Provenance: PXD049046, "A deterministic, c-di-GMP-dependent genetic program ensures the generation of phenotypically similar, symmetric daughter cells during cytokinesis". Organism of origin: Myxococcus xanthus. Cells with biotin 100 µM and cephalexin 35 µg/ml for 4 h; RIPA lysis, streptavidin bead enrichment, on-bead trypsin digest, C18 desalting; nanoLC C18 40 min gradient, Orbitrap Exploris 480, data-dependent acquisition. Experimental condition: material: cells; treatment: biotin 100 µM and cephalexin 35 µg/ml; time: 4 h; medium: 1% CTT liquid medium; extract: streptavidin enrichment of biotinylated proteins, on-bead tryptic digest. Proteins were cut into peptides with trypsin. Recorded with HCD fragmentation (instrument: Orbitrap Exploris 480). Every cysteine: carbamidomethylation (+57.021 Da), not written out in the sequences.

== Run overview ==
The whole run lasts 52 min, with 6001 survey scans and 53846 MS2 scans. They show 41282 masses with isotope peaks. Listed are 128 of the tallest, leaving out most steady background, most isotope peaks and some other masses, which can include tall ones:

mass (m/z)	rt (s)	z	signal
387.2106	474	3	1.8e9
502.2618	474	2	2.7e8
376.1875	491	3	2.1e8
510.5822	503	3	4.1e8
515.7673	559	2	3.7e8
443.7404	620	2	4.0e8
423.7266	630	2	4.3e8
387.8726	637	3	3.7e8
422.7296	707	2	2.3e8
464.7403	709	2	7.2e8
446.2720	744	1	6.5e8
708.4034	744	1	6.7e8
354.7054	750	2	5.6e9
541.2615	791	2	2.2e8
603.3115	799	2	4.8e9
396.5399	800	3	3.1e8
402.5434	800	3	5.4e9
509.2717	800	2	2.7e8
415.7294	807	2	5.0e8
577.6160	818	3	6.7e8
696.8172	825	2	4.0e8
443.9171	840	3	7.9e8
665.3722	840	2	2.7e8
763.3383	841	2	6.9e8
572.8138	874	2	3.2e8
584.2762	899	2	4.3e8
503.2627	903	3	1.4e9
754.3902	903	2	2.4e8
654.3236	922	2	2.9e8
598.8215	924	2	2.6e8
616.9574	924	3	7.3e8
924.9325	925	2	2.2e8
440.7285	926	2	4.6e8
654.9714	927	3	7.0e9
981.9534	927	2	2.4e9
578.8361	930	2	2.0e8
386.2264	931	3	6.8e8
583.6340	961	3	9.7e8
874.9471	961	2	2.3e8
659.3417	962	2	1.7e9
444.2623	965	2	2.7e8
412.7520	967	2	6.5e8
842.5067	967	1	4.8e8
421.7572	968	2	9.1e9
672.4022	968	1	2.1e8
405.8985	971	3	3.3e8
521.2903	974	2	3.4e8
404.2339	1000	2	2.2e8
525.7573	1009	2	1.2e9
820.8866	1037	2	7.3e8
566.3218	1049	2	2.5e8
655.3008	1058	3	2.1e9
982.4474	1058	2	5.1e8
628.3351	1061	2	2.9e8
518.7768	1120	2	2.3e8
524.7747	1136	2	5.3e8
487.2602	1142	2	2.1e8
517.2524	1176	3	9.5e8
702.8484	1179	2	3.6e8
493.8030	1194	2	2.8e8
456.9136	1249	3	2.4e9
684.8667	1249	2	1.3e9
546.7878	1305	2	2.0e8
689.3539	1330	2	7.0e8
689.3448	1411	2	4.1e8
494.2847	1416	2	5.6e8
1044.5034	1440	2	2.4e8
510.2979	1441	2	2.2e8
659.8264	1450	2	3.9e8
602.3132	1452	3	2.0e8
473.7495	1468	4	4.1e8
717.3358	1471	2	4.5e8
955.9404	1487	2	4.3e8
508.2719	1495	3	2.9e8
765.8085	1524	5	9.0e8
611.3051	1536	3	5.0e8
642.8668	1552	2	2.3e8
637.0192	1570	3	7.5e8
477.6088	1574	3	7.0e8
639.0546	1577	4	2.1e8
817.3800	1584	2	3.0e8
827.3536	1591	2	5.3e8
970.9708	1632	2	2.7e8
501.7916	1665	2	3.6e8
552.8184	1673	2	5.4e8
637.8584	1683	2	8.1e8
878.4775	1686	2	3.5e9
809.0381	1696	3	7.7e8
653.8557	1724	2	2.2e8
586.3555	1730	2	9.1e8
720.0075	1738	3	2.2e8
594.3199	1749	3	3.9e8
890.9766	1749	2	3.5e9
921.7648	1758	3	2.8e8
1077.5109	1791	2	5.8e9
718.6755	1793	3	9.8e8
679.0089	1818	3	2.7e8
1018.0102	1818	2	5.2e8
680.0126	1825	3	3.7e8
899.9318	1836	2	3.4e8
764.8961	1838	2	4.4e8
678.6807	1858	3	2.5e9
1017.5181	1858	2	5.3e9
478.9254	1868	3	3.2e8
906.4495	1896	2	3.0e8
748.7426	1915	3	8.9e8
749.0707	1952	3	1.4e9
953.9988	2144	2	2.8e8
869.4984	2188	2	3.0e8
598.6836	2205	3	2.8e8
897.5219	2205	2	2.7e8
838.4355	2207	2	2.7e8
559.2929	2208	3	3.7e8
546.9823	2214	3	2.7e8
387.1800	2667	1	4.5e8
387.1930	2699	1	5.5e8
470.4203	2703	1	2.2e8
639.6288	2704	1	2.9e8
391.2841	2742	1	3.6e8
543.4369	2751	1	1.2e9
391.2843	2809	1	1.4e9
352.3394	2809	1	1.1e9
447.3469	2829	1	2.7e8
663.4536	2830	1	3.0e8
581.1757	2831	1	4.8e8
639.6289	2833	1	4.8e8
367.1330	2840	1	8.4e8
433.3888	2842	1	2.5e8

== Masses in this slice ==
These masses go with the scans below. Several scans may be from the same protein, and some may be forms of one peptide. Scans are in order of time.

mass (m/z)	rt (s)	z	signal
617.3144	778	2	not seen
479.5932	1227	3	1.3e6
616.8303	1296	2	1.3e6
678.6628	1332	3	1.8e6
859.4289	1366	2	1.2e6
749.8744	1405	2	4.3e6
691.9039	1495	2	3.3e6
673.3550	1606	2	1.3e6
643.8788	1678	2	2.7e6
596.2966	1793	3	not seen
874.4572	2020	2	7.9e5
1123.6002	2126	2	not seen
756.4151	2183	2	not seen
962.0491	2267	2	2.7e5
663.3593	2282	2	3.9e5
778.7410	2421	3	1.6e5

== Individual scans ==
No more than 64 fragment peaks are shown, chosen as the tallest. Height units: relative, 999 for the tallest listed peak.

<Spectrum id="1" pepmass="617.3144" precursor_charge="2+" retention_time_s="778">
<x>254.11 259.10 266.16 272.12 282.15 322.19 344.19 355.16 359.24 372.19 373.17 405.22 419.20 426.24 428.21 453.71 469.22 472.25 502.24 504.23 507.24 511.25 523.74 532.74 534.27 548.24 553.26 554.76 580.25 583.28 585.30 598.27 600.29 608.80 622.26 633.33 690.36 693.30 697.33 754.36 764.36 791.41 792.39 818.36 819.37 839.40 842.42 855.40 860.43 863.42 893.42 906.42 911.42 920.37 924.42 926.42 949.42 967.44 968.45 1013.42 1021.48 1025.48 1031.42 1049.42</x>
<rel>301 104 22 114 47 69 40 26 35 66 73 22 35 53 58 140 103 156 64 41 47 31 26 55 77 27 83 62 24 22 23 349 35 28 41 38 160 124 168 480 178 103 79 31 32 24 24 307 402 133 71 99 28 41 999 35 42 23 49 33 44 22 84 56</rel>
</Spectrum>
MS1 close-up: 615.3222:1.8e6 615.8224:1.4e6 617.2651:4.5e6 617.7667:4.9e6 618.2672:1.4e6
Peak assignments: y6 at 693.30, y8 at 893.42, y9-H2O^2 at 502.24, y4 at 507.24, y9 at 1021.48, y5 at 622.26, y9^2 at 511.25, p-NH3^2 at 608.80
First choice: LVQTVADATCR
Confidence: fairly confident, 90%
Also possible: none
Source protein: Type II secretion system protein GspD (BHS09_12045, A0AAE6FYF9)
Looks chimeric with: SGNLVYEPNNK, charge 2, m/z 617.81; its peaks: b3 at 259.10, b4 at 372.19, y4 at 472.25, y6 at 764.36, y7 at 863.42

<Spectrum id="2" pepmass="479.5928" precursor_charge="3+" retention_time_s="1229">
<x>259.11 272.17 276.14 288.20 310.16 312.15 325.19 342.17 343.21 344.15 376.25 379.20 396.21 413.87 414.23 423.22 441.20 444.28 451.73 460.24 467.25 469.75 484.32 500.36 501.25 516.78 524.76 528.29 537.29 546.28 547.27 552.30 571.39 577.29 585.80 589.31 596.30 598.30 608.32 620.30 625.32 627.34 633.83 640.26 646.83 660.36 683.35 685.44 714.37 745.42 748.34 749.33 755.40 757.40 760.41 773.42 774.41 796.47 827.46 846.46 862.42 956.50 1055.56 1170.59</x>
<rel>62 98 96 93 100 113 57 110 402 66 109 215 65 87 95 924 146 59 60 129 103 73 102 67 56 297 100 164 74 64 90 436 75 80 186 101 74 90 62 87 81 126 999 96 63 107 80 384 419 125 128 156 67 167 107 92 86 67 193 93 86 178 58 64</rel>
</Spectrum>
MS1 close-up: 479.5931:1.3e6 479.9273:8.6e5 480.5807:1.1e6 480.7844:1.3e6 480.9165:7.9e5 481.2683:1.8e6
Peak assignments: y10^2 at 633.83, y9^2 at 552.30, y8^2 at 516.78, y7^2 at 460.24, y2 at 272.17, b8 at 862.42, y10-NH3^2 at 625.32, y6^2 at 396.21, y7-NH3^2 at 451.73
First choice: AVYAIQSEFRPR
Confidence: confident, 99%
Also possible: none
Source protein: Alpha-2-macroglobulin (MXAN_0585, Q1DES0)
Looks chimeric with: ATPDVEISFHPAR, charge 3, m/z 480.58; its peaks: y3 at 343.21, y5 at 627.34, y6 at 714.37, y7 at 827.46, y8 at 956.50, y9 at 1055.56, y10 at 1170.59

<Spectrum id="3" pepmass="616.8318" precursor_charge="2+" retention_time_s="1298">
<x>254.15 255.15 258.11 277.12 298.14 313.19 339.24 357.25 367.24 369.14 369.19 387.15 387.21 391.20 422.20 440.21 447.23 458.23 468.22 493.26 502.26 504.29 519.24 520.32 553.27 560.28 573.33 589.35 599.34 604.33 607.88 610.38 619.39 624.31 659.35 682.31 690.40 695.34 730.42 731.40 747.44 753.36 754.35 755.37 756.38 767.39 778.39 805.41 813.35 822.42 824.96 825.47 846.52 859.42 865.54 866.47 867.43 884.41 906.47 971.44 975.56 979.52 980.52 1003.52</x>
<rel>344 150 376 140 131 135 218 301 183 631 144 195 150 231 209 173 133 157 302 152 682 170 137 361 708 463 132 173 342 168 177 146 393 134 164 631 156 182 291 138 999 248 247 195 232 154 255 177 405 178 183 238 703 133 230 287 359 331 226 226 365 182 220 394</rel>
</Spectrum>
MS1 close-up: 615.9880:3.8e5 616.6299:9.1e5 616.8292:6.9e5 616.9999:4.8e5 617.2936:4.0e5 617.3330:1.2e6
Peak assignments: y6 at 747.44, y7 at 846.52, b4-H2O at 369.14, y5 at 619.39, b3 at 258.11, y8 at 975.56, y4 at 520.32, b5-H2O at 468.22, y3 at 357.25, y6-NH3 at 730.42, QVY internal at 391.20, y3-H2O at 339.24, b4 at 387.15, b7-H2O at 695.34, QVYL internal at 504.29
First choice: EGAEVQVYLPK
Confidence: confident, 99%
Also possible: none
Source protein: Alpha-2-macroglobulin (MXAN_0585, Q1DES0)

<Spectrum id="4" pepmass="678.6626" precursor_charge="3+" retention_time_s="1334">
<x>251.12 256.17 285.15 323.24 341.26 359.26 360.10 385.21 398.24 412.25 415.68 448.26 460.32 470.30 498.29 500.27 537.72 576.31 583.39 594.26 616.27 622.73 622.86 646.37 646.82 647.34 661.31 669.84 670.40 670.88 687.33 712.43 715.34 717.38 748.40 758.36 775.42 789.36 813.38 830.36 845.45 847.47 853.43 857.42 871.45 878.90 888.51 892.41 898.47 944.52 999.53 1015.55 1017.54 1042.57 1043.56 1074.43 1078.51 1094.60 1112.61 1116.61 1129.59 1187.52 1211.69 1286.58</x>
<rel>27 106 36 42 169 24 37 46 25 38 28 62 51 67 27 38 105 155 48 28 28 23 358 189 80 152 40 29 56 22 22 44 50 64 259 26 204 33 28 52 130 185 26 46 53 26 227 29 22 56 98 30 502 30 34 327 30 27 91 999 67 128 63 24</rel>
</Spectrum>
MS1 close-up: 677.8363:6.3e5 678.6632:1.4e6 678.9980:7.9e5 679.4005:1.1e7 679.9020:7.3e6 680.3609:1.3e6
Peak assignments: b9 at 1074.43, y8 at 748.40, y9 at 847.47, y6 at 576.31, y7 at 647.34, b10 at 1187.52, b9^2 at 537.72, y4 at 448.26, b7 at 830.36, b6 at 715.34, DED internal at 360.10, b10^2 at 594.26, b7^2 at 415.68, b5 at 616.27, b11 at 1286.58
First choice: SERENVDEDIVTAGAGPFK
Confidence: confident, 99%
Also possible: none
Source protein: VOC domain-containing protein (MXAN_3575, Q1D6F8)
Looks chimeric with: LKVELEGETIVK, charge 2, m/z 679.40; its peaks: b3 at 341.26, y3 at 359.26, y4 at 460.32, b4 at 470.30, y6 at 646.37, y7 at 775.42, y8 at 888.51, b9 at 999.53, y9 at 1017.54, b10 at 1112.61, y10 at 1116.61, b11 at 1211.69

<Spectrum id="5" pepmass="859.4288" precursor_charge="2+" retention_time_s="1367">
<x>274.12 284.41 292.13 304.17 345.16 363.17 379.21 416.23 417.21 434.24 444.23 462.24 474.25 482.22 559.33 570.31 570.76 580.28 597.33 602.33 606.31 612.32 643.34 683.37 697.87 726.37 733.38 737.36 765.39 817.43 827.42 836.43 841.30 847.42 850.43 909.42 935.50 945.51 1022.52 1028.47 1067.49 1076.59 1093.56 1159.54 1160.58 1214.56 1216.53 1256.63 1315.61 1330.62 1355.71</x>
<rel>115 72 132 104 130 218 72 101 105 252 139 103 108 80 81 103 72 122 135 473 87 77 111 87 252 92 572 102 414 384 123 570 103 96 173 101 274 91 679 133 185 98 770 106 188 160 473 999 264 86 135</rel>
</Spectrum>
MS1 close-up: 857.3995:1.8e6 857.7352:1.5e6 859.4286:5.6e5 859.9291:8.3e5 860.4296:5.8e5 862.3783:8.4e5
Peak assignments: y12 at 1256.63, y11 at 1093.56, y10 at 1022.52, y8 at 836.43, y6 at 602.33, y7 at 765.39, y9 at 935.50, a5 at 434.24, b4 at 363.17, p-H2O^2 at 850.43, b5-H2O at 444.23, y13 at 1355.71, b3 at 292.13, b4-H2O at 345.16, b3-H2O at 274.12, b5 at 462.24
First choice: FGSAVYASVAYPTATGR
Confidence: confident, 99%
Also possible: none
Source protein: Alpha-2-macroglobulin (MXAN_0585, Q1DES0)

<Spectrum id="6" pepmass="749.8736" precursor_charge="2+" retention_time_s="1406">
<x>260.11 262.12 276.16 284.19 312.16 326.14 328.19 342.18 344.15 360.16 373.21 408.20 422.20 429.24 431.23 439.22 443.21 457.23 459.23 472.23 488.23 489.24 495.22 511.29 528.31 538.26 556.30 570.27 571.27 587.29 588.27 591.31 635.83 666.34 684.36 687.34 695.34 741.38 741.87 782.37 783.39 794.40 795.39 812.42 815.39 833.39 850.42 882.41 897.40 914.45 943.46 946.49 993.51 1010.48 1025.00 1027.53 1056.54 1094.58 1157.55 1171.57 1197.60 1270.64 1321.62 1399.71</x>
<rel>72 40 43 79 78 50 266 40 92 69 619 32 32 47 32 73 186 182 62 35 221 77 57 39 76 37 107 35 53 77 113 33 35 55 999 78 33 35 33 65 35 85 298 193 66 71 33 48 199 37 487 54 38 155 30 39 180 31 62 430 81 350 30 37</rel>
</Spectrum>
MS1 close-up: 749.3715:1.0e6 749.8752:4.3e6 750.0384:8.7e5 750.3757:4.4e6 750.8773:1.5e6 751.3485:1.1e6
Peak assignments: y6 at 684.36, y3 at 373.21, y8 at 943.46, y10 at 1171.57, y11 at 1270.64, y7-NH3 at 795.39, b3 at 328.19, y4 at 488.23, y7 at 812.42, b4 at 443.21, EVDL internal at 457.23, y9 at 1056.54, b5 at 556.30, EVD internal at 344.15, y7-H2O at 794.40, b6 at 687.34, PVD internal at 312.16, a5 at 528.31, MQ internal at 260.11, DLM internal at 360.16, b7 at 815.39, VDLM internal at 459.23, y6-H2O at 666.34, y2 at 276.16, b9-H2O at 993.51, y5-NH3 at 570.27
First choice: VEVDLMQPVDPEK
Confidence: confident, 99%
Also possible: none
Source protein: VOC domain-containing protein (MXAN_3575, Q1D6F8)

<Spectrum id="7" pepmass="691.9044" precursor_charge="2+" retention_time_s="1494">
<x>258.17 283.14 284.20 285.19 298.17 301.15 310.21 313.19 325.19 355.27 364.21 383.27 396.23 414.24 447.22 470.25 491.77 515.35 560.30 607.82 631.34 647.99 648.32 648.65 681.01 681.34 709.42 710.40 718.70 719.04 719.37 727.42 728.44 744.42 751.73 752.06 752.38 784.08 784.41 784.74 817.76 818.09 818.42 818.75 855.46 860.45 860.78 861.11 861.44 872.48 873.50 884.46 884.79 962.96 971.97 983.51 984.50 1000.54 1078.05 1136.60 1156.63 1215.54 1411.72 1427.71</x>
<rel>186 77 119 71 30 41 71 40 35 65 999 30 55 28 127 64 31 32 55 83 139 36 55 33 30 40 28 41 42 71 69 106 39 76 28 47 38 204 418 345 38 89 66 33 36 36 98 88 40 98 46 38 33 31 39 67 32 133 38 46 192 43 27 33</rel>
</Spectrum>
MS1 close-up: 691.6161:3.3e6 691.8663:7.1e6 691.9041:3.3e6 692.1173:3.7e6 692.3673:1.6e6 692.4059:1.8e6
Peak assignments: y12 at 1156.63, y7 at 631.34, y10 at 1000.54, y5 at 447.22, b3 at 284.20, y9 at 872.48, y8 at 744.42, y10-NH3 at 983.51, a4 at 355.27, y6 at 560.30, y9-NH3 at 855.46, y10-H2O^2 at 491.77, b4 at 383.27
First choice: ILGVQQIAIGGADK
Confidence: confident, 99%
Also possible: none
Source protein: VOC domain-containing protein (MXAN_3575, Q1D6F8)

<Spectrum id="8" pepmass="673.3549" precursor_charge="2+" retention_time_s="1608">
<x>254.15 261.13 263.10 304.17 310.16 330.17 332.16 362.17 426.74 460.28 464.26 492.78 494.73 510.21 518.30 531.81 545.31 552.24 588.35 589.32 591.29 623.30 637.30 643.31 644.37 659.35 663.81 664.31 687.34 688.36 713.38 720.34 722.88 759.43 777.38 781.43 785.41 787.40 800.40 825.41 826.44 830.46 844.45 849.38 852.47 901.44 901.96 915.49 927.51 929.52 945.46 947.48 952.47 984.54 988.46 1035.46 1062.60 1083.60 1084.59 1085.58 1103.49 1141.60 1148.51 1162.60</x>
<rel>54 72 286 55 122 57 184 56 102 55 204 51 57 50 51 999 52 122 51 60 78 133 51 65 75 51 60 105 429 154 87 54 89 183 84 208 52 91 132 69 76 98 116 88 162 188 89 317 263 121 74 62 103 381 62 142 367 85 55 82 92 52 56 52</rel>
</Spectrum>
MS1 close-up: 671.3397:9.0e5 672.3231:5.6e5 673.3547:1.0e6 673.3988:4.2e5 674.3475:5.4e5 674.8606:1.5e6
Peak assignments: y10 at 984.54, b2 at 263.10, y9 at 927.51, y9^2 at 464.26, y7 at 759.43, y8 at 830.46, y11 at 1083.60, y5 at 589.32, b3 at 362.17, y4 at 460.28, VGP internal at 254.15, y10^2 at 492.78
First choice: FDVGPAAVEDVVK
Confidence: confident, 99%
Also possible: none
Source protein: Alpha-2-macroglobulin (MXAN_0585, Q1DES0)

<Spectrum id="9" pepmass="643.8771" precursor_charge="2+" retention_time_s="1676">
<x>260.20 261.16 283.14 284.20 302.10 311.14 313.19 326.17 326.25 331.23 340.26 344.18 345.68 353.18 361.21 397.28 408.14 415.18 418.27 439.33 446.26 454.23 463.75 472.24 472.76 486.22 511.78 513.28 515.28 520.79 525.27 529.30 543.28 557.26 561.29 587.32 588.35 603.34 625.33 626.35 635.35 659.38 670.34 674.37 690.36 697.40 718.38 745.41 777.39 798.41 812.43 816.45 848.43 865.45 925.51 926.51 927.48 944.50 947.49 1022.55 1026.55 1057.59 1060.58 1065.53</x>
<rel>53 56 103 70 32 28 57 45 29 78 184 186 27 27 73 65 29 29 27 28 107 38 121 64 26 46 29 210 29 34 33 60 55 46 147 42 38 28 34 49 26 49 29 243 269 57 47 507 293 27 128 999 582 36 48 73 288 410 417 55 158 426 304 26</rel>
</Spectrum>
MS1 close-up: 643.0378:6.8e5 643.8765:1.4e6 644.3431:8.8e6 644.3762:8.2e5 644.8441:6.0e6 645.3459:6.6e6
Peak assignments: y8 at 848.43, y9 at 947.49, y10 at 1060.58, y7 at 777.39, y6 at 690.36, b3 at 340.26, IVA internal at 284.20, IIVA internal at 397.28, IIV internal at 326.25, b4 at 439.33, y6^2 at 345.68
First choice: LIIVASPAAFER
Confidence: fairly confident, 90%
Also possible: none
Source protein: Type II secretion system protein GspD (BHS09_12045, A0AAE6FYF9)
Looks chimeric with: TELQAALDDALK, charge 2, m/z 644.34; its peaks: y2 at 260.20, y3 at 331.23, b3 at 344.18, y4 at 446.26, b4 at 472.24, b5 at 543.28, y5 at 561.29, y6 at 674.37, y7 at 745.41, y8 at 816.45, y9 at 944.50, y10 at 1057.59

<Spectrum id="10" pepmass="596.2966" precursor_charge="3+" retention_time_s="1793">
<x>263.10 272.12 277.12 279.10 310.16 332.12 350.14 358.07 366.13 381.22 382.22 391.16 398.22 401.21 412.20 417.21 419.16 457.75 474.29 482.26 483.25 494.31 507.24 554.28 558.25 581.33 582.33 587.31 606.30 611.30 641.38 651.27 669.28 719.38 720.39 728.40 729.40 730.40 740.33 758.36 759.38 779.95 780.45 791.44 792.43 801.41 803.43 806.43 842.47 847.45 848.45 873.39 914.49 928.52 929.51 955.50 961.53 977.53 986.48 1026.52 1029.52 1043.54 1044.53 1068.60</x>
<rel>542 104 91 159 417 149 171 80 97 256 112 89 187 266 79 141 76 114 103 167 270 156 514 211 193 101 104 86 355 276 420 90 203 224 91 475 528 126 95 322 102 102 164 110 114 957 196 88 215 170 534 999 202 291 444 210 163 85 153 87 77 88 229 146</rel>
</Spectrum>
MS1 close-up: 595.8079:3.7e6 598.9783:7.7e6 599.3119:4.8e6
Peak assignments: b7 at 873.39, y6 at 801.41, y5 at 641.38, b6 at 758.36, b5 at 611.30, b3 at 483.25, y6^2 at 401.21, y3 at 381.22, b4 at 554.28, y7 at 914.49, FIH internal at 398.22, y4 at 494.31, b8 at 986.48, y7^2 at 457.75, AGFD internal at 391.16, b2 at 412.20, y8 at 1029.52
First choice: K(bio)GAAGFDICFIHPK
Confidence: leaning, 75%
Also possible: none
Source protein: VOC domain-containing protein (MXAN_3575, Q1D6F8), if the peptide is right

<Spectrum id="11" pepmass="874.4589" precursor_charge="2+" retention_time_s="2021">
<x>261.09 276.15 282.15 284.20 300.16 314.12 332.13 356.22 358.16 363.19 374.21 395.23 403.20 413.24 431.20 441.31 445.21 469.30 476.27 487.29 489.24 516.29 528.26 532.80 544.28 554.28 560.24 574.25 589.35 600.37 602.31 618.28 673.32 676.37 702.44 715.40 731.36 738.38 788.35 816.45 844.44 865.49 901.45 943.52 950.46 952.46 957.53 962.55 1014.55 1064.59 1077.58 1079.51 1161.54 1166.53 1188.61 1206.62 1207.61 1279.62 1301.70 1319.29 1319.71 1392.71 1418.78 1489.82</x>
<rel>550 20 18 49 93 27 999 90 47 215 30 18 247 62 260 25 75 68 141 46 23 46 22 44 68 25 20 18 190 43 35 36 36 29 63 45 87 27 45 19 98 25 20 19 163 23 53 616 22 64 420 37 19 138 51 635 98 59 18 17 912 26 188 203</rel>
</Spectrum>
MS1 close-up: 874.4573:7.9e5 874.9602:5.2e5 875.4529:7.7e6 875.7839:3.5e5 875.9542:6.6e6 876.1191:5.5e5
Peak assignments: y8 at 950.46, y10 at 1166.53, b3 at 356.22, b4 at 469.30, y11 at 1279.62, y9 at 1079.51, y6 at 738.38, y12 at 1392.71, a4 at 441.31
First choice: ILELLSEPDLSTFDR
Confidence: fairly confident, 90%
Also possible: none
Source protein: Alpha-2-macroglobulin (MXAN_0585, Q1DES0)

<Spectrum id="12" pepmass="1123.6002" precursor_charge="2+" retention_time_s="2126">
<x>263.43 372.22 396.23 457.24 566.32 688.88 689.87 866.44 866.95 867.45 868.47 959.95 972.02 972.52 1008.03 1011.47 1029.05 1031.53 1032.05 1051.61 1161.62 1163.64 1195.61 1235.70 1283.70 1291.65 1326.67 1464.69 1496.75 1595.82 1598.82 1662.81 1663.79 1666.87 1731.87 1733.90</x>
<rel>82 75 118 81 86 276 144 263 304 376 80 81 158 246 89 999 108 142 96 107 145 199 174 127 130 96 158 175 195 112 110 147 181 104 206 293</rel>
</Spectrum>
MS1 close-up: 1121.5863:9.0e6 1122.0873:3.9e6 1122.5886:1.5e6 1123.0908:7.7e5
Peak assignments: y9 at 1011.47, y14 at 1496.75, y11 at 1195.61, y20^2 at 1031.53, b13 at 1235.70, PGLQ internal at 396.23, y15 at 1595.82, b11 at 1051.61, y16 at 1666.87
First choice: ALPGLQAVGLMALPPPTEDEAR
Confidence: fairly confident, 90%
Also possible: none
Source protein: Pyridoxal phosphate homeostasis protein (MXAN_2641, Q1D913)

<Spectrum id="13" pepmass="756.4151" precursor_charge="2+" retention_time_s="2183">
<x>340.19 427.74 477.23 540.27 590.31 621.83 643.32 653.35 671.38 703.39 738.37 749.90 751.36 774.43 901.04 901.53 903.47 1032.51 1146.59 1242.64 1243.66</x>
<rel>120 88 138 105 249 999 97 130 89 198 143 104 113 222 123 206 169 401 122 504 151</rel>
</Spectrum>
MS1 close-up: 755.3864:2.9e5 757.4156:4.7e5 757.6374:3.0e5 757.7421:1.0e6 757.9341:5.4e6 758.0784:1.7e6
Peak assignments: y11^2 at 621.83, y11 at 1242.64, y9 at 1032.51, y5 at 590.31, y7 at 774.43, y6 at 703.39, y8 at 903.47, y4 at 477.23, PLEEAL internal at 653.35, PLE internal at 340.19, PLEEA internal at 540.27
First choice: LGVPLEEALINMGR
Confidence: confident, 99%
Also possible: none
Source protein: Secretion system protein F (BHS09_22975, A0AAE6G2R1)

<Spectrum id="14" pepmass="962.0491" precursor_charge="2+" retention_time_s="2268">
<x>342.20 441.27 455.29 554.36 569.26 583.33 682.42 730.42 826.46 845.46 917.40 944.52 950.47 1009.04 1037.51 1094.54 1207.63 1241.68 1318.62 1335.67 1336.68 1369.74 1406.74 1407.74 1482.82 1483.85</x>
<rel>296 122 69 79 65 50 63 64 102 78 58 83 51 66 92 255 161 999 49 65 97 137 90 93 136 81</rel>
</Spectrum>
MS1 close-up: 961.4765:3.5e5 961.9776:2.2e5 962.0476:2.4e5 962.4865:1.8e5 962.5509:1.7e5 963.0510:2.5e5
Peak assignments: y12 at 1241.68, b3 at 342.20, y13 at 1369.74, y14 at 1482.82, b4 at 441.27, y9 at 944.52, b5 at 554.36, y8 at 845.46, ELVL internal at 455.29, y7 at 730.42, b6 at 682.42
First choice: VELVLQPSIVDAALSNVR
Confidence: fairly confident, 90%
Also possible: none
Source protein: Alpha-2-macroglobulin (MXAN_0585, Q1DES0)

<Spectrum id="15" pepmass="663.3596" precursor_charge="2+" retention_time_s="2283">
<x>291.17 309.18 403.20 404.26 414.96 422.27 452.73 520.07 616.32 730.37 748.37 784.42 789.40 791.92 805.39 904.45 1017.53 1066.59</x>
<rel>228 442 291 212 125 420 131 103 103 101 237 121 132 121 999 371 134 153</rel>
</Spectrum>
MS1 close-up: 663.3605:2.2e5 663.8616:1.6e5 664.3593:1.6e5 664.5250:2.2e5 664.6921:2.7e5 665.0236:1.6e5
Peak assignments: -
First choice: none found

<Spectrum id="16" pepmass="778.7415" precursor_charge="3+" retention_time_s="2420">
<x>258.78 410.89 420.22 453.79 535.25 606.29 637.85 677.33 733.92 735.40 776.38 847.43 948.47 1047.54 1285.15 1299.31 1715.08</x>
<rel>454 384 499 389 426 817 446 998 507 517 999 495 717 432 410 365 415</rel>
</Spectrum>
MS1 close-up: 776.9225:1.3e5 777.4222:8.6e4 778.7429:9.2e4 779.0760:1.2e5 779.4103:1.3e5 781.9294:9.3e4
Peak assignments: y8 at 776.38, y7 at 677.33, y6 at 606.29, y10 at 948.47, y4 at 420.22, y9 at 847.43, y11 at 1047.54, y5 at 535.25
First choice: FTLPSNQTLWVVTAVAADTSGR
Confidence: fairly confident, 90%
Also possible: none
Source protein: Alpha-2-macroglobulin (MXAN_0585, Q1DES0)

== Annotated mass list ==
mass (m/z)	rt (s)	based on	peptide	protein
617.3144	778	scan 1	LVQTVADATCR	Type II secretion system protein GspD (A0AAE6FYF9)
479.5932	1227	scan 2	AVYAIQSEFRPR	Alpha-2-macroglobulin (Q1DES0)
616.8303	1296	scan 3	EGAEVQVYLPK	Alpha-2-macroglobulin (Q1DES0)
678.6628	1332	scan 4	SERENVDEDIVTAGAGPFK	VOC domain-containing protein (Q1D6F8)
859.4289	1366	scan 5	FGSAVYASVAYPTATGR	Alpha-2-macroglobulin (Q1DES0)
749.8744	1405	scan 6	VEVDLMQPVDPEK	VOC domain-containing protein (Q1D6F8)
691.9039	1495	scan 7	ILGVQQIAIGGADK	VOC domain-containing protein (Q1D6F8)
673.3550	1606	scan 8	FDVGPAAVEDVVK	Alpha-2-macroglobulin (Q1DES0)
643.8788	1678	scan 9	LIIVASPAAFER	Type II secretion system protein GspD (A0AAE6FYF9)
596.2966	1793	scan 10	K(bio)GAAGFDICFIHPK (uncertain)	VOC domain-containing protein (Q1D6F8), if the peptide is right
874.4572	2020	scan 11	ILELLSEPDLSTFDR	Alpha-2-macroglobulin (Q1DES0)
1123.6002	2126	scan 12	ALPGLQAVGLMALPPPTEDEAR	Pyridoxal phosphate homeostasis protein (Q1D913)
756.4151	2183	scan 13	LGVPLEEALINMGR	Secretion system protein F (A0AAE6G2R1)
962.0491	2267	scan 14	VELVLQPSIVDAALSNVR	Alpha-2-macroglobulin (Q1DES0)
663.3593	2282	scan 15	no label	-
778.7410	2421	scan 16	FTLPSNQTLWVVTAVAADTSGR	Alpha-2-macroglobulin (Q1DES0)

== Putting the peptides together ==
- Scans 1 and 9: 2 peptides of Type II secretion system protein GspD (BHS09_12045, A0AAE6FYF9). These scans cover residues 80-90 and 310-321 of its 864 residues.
- Scans 2, 3, 5, 8, 11, 14 and 16: 7 peptides of Alpha-2-macroglobulin (MXAN_0585, Q1DES0). These scans cover residues 238-248, 735-751, 811-822, 900-921, 1029-1041, 1063-1080 and 1320-1334 of its 1572 residues.
- Scans 4, 6 and 7: 3 peptides of VOC domain-containing protein (MXAN_3575, Q1D6F8). These scans cover residues 33-46 and 67-98 of its 186 residues. Scan 10 may belong here too.